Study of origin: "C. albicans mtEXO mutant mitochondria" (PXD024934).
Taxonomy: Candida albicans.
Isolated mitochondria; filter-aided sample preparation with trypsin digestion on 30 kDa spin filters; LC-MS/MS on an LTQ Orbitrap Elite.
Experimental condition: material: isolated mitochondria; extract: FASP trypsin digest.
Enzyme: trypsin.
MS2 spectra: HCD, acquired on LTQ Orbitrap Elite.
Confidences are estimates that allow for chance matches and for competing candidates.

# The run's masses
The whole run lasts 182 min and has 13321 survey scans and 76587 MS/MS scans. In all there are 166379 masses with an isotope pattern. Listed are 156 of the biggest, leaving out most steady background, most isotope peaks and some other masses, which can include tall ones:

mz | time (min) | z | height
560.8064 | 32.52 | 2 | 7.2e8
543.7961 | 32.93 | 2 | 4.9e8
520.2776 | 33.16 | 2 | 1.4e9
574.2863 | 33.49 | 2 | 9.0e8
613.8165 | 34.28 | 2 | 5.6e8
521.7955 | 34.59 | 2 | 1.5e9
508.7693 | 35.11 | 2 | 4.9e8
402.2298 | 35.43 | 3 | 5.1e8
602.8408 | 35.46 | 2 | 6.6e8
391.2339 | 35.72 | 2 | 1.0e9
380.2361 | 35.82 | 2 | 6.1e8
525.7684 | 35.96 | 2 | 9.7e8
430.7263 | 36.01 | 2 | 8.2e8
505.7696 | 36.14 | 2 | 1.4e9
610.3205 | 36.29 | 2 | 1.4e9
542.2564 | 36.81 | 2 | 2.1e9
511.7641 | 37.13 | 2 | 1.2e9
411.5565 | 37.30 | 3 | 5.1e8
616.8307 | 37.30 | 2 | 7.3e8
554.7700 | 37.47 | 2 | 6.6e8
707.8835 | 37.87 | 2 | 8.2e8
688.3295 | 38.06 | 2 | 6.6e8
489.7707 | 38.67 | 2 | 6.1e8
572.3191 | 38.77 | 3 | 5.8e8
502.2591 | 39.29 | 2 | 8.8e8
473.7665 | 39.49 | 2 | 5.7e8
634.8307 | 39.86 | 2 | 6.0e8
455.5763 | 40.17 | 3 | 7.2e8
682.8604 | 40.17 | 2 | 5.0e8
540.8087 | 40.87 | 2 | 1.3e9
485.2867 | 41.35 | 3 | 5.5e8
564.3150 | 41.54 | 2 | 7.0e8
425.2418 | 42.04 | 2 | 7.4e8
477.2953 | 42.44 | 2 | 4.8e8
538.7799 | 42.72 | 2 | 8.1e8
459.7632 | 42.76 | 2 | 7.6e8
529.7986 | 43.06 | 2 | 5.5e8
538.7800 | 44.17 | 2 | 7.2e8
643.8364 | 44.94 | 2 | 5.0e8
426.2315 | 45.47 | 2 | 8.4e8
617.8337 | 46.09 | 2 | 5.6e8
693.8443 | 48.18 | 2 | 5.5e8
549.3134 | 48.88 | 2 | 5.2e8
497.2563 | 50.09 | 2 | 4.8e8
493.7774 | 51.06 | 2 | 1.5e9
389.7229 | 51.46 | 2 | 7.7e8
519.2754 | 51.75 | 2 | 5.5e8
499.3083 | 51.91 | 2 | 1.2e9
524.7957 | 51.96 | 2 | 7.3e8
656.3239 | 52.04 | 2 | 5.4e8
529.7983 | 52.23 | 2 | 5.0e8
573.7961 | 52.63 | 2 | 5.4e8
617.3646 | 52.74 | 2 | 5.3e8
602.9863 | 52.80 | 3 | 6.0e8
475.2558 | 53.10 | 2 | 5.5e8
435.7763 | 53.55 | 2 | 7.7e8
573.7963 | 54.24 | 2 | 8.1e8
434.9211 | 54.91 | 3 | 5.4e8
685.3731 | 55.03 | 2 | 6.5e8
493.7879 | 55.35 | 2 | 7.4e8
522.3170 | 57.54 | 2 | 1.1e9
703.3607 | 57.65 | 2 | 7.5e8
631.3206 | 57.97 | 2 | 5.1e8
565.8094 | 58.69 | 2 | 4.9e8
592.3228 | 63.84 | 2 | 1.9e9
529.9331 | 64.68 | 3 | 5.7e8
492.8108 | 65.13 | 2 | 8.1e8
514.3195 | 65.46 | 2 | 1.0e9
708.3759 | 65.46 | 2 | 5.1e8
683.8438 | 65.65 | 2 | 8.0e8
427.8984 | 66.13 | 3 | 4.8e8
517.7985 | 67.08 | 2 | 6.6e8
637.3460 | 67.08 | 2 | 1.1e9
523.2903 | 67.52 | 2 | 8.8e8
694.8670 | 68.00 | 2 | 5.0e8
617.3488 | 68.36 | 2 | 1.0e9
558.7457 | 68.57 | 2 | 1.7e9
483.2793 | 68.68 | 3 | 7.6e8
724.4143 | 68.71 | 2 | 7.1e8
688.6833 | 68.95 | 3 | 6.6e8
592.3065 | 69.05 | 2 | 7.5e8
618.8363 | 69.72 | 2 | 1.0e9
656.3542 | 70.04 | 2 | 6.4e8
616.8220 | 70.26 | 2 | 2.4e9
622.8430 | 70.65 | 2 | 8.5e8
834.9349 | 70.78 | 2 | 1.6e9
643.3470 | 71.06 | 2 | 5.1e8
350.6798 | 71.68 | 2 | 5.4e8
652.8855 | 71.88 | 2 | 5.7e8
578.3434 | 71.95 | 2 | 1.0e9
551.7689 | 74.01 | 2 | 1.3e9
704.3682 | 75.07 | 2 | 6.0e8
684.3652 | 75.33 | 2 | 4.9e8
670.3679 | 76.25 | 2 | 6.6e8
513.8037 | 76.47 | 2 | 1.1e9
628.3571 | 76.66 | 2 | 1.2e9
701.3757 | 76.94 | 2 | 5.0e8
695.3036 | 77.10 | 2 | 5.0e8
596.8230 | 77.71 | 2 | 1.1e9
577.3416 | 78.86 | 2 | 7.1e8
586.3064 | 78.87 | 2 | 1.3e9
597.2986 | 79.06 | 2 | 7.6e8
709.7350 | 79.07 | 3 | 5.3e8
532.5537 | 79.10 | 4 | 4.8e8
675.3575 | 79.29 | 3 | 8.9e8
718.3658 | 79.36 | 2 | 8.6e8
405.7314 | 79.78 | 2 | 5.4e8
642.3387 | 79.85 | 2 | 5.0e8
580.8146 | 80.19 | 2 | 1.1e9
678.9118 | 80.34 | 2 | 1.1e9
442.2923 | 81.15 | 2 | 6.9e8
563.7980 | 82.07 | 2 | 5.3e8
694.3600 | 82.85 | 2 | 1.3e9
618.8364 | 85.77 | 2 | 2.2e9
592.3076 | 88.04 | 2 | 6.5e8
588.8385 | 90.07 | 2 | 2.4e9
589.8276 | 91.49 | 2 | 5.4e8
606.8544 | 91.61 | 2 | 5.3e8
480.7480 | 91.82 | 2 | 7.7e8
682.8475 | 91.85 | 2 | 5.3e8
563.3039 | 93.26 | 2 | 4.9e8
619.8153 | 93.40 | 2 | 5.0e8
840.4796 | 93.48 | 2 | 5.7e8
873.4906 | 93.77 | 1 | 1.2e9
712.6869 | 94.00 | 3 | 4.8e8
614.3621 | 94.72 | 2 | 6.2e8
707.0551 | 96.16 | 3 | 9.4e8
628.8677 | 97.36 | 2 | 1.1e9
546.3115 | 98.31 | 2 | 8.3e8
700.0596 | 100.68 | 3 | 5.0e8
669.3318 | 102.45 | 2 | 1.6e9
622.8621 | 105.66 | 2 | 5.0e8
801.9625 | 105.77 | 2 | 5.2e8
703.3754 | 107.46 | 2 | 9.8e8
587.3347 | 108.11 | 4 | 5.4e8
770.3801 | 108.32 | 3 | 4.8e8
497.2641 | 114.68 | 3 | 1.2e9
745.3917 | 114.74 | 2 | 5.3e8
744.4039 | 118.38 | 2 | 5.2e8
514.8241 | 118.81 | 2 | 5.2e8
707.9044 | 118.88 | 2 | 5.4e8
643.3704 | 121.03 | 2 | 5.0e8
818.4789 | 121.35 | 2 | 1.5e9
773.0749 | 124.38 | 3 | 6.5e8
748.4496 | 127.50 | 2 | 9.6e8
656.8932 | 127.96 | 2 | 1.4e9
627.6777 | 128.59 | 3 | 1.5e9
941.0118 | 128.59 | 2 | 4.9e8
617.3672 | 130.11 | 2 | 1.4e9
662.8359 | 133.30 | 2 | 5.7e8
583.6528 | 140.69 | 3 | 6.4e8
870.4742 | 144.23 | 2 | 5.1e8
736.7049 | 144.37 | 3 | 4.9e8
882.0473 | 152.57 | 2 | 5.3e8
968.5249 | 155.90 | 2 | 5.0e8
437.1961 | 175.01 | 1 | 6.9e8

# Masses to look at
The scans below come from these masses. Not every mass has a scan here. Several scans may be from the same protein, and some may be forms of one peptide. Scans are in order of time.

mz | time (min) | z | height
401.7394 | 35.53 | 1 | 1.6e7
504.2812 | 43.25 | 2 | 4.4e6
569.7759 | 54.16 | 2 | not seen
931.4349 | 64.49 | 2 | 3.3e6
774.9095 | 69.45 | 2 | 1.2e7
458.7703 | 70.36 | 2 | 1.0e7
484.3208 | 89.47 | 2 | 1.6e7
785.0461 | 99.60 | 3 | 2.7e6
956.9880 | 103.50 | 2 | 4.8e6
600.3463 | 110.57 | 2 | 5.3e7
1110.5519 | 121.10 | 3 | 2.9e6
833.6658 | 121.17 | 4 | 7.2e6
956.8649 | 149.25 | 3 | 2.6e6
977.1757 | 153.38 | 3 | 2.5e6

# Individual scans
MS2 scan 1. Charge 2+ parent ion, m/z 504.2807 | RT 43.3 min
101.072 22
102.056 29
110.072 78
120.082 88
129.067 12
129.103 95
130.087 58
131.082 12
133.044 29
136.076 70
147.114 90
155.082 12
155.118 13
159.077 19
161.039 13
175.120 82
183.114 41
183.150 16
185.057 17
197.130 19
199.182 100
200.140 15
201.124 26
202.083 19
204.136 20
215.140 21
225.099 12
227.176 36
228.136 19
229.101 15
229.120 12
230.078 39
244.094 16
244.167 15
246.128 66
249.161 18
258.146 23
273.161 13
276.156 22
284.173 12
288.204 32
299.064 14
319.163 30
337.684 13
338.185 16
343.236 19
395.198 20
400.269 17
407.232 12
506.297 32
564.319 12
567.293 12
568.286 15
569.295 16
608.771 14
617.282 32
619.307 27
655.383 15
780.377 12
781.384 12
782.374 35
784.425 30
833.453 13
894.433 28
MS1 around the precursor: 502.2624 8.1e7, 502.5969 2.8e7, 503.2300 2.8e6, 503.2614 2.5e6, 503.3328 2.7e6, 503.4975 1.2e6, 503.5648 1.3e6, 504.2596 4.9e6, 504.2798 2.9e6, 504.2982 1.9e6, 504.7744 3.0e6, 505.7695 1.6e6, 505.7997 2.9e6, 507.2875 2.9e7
Proposed peptides: none found

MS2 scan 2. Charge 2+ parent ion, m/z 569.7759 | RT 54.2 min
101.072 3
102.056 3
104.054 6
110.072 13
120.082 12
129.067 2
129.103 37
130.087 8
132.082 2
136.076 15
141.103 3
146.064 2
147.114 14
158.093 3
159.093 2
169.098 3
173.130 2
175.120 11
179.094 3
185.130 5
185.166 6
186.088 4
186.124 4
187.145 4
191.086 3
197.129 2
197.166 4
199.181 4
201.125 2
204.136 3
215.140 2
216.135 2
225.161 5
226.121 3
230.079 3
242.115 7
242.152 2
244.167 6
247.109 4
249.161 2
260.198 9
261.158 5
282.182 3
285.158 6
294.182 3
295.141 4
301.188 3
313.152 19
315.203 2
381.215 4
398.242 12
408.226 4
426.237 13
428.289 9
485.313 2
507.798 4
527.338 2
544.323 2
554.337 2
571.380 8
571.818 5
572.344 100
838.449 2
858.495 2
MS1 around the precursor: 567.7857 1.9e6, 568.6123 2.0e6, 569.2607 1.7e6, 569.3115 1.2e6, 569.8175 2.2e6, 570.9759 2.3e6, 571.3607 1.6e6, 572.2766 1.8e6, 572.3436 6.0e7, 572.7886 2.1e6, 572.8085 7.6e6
Proposed peptides:
* MSEYAIEAPK | high
From: Phosphoribosylaminoimidazole carboxylase (ADE2, Q92210)
Assignments: 102.056 (immonium E), 104.054 (immonium M), 129.103 (y1-H2O), 130.087 (y1-NH3), 136.076 (immonium Y), 147.114 (y1), 191.086 (a2), 244.167 (y2), 315.203 (y3), 426.237 (y4-H2O)

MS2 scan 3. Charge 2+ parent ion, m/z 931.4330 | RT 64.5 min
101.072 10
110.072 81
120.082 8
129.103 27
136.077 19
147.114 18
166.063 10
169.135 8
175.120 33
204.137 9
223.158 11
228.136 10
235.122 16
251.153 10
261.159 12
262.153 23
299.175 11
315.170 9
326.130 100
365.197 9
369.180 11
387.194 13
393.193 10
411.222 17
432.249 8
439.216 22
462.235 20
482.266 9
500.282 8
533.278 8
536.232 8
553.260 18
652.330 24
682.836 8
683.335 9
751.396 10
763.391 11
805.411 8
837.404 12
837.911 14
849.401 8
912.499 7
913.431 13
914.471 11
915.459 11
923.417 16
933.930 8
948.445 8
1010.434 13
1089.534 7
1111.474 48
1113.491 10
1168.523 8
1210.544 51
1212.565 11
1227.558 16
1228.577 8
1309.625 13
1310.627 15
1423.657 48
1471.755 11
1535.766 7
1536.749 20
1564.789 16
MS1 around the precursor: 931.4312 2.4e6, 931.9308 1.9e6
Proposed peptides:
* MGHINVVTSSMQDAESR | very high
From: Phosphoribosylaminoimidazole carboxylase (ADE2, Q92210)
Assignments: 101.072 (immonium Q), 110.072 (immonium H), 175.120 (y1), 223.158 (internal-HI-CO), 228.136 (internal-IN), 251.153 (internal-HI), 262.153 (y2), 326.130 (b3), 365.197 (internal-HIN), 411.222 (a4), 439.216 (b4), 462.235 (y4), 536.232 (b5-NH3), 553.260 (b5), 652.330 (b6), 751.396 (b7), 837.404 (y15++), 837.911 (y15++ 13C), 1010.434 (y9), 1111.474 (y10), 1210.544 (y11), 1309.625 (y12), 1310.627 (y12 13C), 1423.657 (y13), 1536.749 (y14)

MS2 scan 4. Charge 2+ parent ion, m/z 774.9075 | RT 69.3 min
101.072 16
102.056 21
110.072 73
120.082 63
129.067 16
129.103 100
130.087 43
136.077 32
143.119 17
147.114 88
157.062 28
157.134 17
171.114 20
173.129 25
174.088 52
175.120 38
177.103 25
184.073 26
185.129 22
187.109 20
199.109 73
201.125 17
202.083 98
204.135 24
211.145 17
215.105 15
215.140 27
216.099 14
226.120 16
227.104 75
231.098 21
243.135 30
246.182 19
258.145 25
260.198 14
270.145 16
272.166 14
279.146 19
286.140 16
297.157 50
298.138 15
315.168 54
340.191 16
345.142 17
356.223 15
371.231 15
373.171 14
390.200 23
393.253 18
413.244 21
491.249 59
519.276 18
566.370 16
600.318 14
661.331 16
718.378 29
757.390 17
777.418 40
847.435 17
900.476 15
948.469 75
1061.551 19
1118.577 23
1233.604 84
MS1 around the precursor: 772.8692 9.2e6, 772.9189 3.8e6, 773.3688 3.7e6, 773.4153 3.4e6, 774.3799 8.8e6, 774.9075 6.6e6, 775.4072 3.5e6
Proposed peptides:
* ALETPHASVYLYGK | low
From: Phosphoribosylaminoimidazole carboxylase (ADE2, Q92210), if the peptide is right
Assignments: 102.056 (immonium E), 110.072 (immonium H), 129.103 (y1-H2O), 130.087 (y1-NH3), 136.077 (immonium Y), 147.114 (y1), 157.134 (a2), 185.129 (b2), 187.109 (y2-NH3), 204.135 (y2), 519.276 (y9++)

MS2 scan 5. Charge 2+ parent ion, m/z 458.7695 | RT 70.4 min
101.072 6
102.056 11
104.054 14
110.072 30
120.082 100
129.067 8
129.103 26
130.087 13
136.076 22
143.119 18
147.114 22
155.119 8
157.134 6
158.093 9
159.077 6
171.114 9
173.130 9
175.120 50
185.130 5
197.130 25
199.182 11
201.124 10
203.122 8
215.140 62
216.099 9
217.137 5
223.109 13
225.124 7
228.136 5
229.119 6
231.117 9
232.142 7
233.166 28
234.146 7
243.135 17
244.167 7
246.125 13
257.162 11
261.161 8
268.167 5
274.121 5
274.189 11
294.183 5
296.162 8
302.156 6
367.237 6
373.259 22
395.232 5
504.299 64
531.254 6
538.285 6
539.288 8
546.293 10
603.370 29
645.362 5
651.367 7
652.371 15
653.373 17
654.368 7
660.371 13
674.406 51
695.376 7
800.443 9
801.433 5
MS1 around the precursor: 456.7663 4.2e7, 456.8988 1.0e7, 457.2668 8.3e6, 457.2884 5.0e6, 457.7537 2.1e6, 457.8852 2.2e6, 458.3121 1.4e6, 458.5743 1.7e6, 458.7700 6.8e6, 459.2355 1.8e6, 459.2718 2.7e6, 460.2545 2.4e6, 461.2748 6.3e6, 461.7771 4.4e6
Proposed peptides:
* ELAVMVVR | very high
From: Phosphoribosylaminoimidazole carboxylase (ADE2, Q92210)
Assignments: 102.056 (a1), 104.054 (immonium M), 158.093 (y1-NH3), 175.120 (y1), 215.140 (a2), 225.124 (b2-H2O), 243.135 (b2), 257.162 (y2-NH3), 274.189 (y2), 296.162 (b3-H2O), 302.156 (internal-AVM), 373.259 (y3), 395.232 (b4-H2O), 504.299 (y4), 603.370 (y5), 674.406 (y6)

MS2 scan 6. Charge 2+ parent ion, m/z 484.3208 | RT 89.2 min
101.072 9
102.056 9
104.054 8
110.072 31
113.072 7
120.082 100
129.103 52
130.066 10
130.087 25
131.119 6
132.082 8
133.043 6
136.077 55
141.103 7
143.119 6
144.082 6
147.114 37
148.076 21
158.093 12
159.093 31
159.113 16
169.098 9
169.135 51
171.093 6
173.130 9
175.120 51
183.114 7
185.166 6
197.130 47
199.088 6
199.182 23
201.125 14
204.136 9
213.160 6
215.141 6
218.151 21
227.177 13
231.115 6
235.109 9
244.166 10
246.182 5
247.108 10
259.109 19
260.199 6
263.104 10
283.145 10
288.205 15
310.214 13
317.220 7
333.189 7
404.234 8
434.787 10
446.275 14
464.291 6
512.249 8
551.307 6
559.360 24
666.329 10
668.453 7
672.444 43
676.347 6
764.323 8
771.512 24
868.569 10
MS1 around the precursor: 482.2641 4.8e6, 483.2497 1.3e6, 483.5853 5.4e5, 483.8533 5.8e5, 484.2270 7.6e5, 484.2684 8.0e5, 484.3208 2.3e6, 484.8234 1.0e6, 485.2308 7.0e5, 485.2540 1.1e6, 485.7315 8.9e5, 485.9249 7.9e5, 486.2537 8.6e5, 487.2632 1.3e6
Proposed peptides:
* VPVLLLSAR | very high
From: Serine aminopeptidase S33 domain-containing protein (CAALFM_CR10500CA, A0A1D8PU91)
Assignments: 158.093 (y1-NH3), 169.135 (a2), 175.120 (y1), 197.130 (b2), 310.214 (internal-PVL), 333.189 (y3), 434.787 (y8++), 446.275 (y4), 559.360 (y5), 672.444 (y6), 771.512 (y7), 868.569 (y8)

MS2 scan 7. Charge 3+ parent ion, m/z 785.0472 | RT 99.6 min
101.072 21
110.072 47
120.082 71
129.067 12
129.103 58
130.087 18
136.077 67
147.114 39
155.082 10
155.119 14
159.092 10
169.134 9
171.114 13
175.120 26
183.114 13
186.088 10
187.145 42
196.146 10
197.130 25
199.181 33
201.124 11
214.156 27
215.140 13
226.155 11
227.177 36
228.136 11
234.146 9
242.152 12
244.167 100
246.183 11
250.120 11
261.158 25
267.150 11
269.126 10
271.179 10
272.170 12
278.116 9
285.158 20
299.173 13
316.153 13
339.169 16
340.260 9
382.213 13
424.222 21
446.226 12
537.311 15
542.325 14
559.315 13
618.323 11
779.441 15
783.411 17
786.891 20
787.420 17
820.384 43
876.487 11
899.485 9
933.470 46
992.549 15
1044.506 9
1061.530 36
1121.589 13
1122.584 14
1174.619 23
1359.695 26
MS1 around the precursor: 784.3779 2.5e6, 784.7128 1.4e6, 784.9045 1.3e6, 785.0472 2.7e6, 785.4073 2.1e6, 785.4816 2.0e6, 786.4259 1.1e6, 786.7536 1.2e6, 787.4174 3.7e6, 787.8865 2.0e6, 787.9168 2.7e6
Proposed peptides: not identified

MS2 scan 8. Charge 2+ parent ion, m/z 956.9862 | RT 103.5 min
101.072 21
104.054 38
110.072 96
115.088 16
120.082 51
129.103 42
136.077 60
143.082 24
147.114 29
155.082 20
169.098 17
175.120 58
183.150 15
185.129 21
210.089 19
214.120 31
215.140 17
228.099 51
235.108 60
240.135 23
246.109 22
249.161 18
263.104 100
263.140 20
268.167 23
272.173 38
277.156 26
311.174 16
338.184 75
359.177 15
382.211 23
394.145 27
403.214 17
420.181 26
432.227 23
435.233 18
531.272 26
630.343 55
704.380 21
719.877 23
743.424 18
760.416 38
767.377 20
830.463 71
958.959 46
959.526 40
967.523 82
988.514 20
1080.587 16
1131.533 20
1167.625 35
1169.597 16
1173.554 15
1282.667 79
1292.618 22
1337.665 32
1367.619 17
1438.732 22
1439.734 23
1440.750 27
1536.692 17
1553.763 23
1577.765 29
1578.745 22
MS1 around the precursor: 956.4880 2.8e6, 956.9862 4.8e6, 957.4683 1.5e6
Proposed peptides:
* GSTLDGVDSLHSIVQMPR at M+1 | very high
From: Phosphoribosylaminoimidazole carboxylase (ADE2, Q92210)
Assignments: 101.072 (immonium Q), 104.054 (immonium M), 110.072 (immonium H), 175.120 (y1), 228.099 (b3-H2O), 246.109 (b3), 272.173 (y2), 338.184 (internal-SLH), 359.177 (internal-VQM), 403.214 (y3), 531.272 (y4), 630.343 (y5), 719.877 (y13++), 743.424 (y6), 830.463 (y7), 967.523 (y8), 1080.587 (y9), 1167.625 (y10), 1282.667 (y11), 1438.732 (y13), 1439.734 (y13 13C), 1440.750 (y13 13C2), 1553.763 (y14)

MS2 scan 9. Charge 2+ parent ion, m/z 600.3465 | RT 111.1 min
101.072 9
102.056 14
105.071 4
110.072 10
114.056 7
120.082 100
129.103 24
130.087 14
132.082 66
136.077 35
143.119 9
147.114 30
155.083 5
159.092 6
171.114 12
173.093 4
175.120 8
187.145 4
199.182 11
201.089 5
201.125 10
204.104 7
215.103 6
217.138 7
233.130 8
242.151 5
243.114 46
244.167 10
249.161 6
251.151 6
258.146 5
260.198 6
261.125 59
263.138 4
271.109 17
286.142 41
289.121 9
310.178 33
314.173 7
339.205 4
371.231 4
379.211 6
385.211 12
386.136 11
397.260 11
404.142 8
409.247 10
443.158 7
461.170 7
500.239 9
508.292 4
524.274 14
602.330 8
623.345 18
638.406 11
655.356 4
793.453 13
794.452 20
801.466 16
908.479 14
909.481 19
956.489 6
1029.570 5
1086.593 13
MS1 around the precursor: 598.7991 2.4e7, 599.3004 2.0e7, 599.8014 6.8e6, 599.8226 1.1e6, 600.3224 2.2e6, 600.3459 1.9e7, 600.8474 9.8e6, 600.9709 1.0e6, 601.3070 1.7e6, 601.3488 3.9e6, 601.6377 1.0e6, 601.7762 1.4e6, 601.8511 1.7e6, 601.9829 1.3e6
Proposed peptides:
* ILQLMDELPK | very low
* LGFNVAKHWK | very low
From: Filamentous growth regulator 15 (FGR15, Q5AD13), if the peptide is right
Assignments under the best match: 101.072 (immonium Q), 102.056 (immonium E), 129.103 (y1-H2O), 130.087 (y1-NH3), 147.114 (y1), 199.182 (a2), 244.167 (y2), 956.489 (y8-NH3), 1086.593 (y9)

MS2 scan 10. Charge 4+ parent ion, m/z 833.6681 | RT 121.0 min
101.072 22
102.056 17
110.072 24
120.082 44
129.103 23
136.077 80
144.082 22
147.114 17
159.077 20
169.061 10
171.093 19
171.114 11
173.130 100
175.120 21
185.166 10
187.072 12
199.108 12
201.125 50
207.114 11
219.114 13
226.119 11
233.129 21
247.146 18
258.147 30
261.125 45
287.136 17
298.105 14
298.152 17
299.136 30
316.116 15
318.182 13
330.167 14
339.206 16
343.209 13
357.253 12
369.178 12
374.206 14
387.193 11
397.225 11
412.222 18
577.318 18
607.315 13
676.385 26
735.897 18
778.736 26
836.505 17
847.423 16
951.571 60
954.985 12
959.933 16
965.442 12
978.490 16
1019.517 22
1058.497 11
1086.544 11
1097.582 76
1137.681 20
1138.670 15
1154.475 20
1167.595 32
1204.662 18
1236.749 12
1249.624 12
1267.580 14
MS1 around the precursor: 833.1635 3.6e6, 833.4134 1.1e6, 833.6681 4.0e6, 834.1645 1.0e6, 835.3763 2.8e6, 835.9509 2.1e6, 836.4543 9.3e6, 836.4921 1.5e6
Proposed peptides:
* SLEGEVFAYPTVETIHENNIC[Carbamidomethyl]HLVYAPAR at M+2 | moderate
From: Phosphoribosylaminoimidazole carboxylase (ADE2, Q92210), if the peptide is right
Assignments: 102.056 (immonium E), 110.072 (immonium H), 120.082 (immonium F), 136.077 (immonium Y), 173.130 (a2), 175.120 (y1), 201.125 (b2), 298.105 (internal-EGE-H2O), 316.116 (internal-EGE), 318.182 (internal-VFA), 330.167 (b3), 343.209 (y3), 369.178 (b4-H2O), 387.193 (b4), 397.225 (y4-NH3), 577.318 (y5), 676.385 (y6), 778.736 (y20+++), 847.423 (y14++), 1086.544 (y9), 1167.595 (y20++)

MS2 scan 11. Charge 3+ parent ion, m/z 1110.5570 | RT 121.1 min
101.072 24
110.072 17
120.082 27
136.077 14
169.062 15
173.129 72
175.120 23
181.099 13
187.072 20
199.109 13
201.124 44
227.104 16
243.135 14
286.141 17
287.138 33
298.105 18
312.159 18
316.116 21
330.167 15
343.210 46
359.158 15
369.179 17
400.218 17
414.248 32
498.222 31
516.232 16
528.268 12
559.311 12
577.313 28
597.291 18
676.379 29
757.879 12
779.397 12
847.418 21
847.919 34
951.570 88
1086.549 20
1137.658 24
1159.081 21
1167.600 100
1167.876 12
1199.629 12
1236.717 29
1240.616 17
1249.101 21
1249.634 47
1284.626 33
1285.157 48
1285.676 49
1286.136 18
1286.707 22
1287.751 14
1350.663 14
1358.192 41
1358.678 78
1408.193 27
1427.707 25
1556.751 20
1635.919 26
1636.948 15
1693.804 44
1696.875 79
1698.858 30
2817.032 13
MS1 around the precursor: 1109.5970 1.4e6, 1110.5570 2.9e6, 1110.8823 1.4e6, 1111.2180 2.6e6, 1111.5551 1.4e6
Proposed peptides:
* SLEGEVFAYPTVETIHENNIC[Carbamidomethyl]HLVYAPAR | very high
From: Phosphoribosylaminoimidazole carboxylase (ADE2, Q92210)
Assignments: 110.072 (immonium H), 120.082 (immonium F), 136.077 (immonium Y), 169.062 (internal-EG-H2O), 173.129 (a2), 175.120 (y1), 181.099 (internal-PT-H2O), 187.072 (internal-EG), 199.109 (internal-PT), 201.124 (b2), 243.135 (internal-LE), 286.141 (internal-GEV), 298.105 (internal-EGE-H2O), 312.159 (b3-H2O), 316.116 (internal-EGE), 330.167 (b3), 343.210 (y3), 369.179 (b4-H2O), 414.248 (y4), 498.222 (b5-H2O), 516.232 (b5), 528.268 (internal-PTVET), 577.313 (y5), 597.291 (b6-H2O), 676.379 (y6), 847.418 (y14++), 847.919 (y14++ 13C), 1086.549 (y9), 1159.081 (y20-NH3++), 1167.600 (y20++), 1199.629 (y10), 1240.616 (y21-NH3++), 1249.101 (y21++), 1284.626 (y22++), 1358.192 (y23++), 1427.707 (y12), 1556.751 (y13), 1693.804 (y14)

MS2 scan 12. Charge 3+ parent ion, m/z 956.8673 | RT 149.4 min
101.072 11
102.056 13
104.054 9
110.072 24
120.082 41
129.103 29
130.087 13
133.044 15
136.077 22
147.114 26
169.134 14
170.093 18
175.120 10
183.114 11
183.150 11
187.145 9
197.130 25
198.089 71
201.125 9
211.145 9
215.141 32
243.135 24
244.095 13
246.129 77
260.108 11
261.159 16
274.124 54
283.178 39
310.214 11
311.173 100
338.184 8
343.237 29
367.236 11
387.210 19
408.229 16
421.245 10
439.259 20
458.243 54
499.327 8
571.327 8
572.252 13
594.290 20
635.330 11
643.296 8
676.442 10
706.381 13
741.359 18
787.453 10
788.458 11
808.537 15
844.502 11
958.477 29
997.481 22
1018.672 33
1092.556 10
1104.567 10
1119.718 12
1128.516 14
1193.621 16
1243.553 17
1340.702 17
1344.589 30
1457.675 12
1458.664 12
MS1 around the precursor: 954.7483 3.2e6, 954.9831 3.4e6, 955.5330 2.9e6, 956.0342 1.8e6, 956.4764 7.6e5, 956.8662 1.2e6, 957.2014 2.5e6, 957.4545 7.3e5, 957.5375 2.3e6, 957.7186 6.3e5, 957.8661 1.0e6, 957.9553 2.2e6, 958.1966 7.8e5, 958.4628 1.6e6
Proposed peptides:
* C[Carbamidomethyl]IIAGAGGAAHLPGMVAAMTPLPVIGVPVK | high
From: Phosphoribosylaminoimidazole carboxylase (ADE2, Q92210)
Assignments: 104.054 (immonium M), 110.072 (immonium H), 129.103 (y1-H2O), 130.087 (y1-NH3), 133.044 (a1), 147.114 (y1), 246.129 (a2), 274.124 (b2), 310.214 (internal-LPV), 343.237 (y3), 367.236 (internal-PVIG), 387.210 (b3), 458.243 (b4), 499.327 (y5), 808.537 (y8), 1018.672 (y10), 1092.556 (b12), 1119.718 (y11)

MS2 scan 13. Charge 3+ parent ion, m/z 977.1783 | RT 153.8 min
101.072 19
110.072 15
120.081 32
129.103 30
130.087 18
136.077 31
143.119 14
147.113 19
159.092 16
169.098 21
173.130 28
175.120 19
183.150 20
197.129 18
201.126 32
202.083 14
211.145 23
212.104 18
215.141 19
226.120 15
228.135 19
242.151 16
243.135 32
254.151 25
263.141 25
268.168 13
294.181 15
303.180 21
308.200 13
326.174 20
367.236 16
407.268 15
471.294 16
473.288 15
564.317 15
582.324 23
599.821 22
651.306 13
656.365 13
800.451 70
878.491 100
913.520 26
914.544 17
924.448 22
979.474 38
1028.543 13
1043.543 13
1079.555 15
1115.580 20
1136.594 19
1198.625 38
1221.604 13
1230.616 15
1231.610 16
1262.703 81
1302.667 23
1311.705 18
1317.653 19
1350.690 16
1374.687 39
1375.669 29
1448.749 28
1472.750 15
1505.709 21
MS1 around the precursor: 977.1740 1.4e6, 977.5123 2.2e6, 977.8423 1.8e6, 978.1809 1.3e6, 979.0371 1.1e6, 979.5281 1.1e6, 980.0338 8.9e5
Proposed peptides:
* SLATDKESPLVGIIMGSDSDLPVMAVGAR | very high
From: Phosphoribosylaminoimidazole carboxylase (ADE2, Q92210)
Assignments: 173.130 (a2), 175.120 (y1), 201.126 (b2), 228.135 (internal-AVG), 254.151 (b3-H2O), 303.180 (y3), 326.174 (internal-DLP), 367.236 (internal-PLVG), 473.288 (y5), 599.821 (b12++), 656.365 (b13++), 800.451 (y8), 913.520 (y9), 1028.543 (y10), 1115.580 (y11), 1198.625 (b12), 1230.616 (y12), 1231.610 (y12 13C), 1311.705 (b13), 1317.653 (y13), 1374.687 (y14), 1505.709 (y15)

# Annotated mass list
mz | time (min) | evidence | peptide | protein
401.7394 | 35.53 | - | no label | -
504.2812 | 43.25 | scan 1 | no label | -
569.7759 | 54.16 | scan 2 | MSEYAIEAPK | ADE2
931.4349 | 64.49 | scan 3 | MGHINVVTSSMQDAESR | ADE2
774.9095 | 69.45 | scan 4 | ALETPHASVYLYGK (only a guess) | ADE2, if the peptide is right
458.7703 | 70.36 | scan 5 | ELAVMVVR | ADE2
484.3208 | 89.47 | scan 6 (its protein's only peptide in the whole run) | VPVLLLSAR | Serine aminopeptidase S33 domain-containing protein (A0A1D8PU91) (rests on one peptide)
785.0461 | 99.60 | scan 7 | no label | -
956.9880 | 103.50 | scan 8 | GSTLDGVDSLHSIVQMPR at M+1 | ADE2
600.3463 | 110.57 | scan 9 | ILQLMDELPK (only a guess) | FGR15, if the peptide is right
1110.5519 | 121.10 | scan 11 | SLEGEVFAYPTVETIHENNIC[Carbamidomethyl]HLVYAPAR | ADE2
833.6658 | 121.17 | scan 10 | SLEGEVFAYPTVETIHENNIC[Carbamidomethyl]HLVYAPAR at M+2 (uncertain) | ADE2, if the peptide is right
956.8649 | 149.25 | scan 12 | C[Carbamidomethyl]IIAGAGGAAHLPGMVAAMTPLPVIGVPVK | ADE2
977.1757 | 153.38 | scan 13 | SLATDKESPLVGIIMGSDSDLPVMAVGAR | ADE2

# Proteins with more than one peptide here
- Scans 2, 3, 5, 8, 11, 12 and 13: 7 peptides of Phosphoribosylaminoimidazole carboxylase (ADE2, Q92210). These scans cover residues 191-227, 359-375, 389-417, 440-449 and 454-501 of its 568 residues. Scans 4 and 10 may belong here too.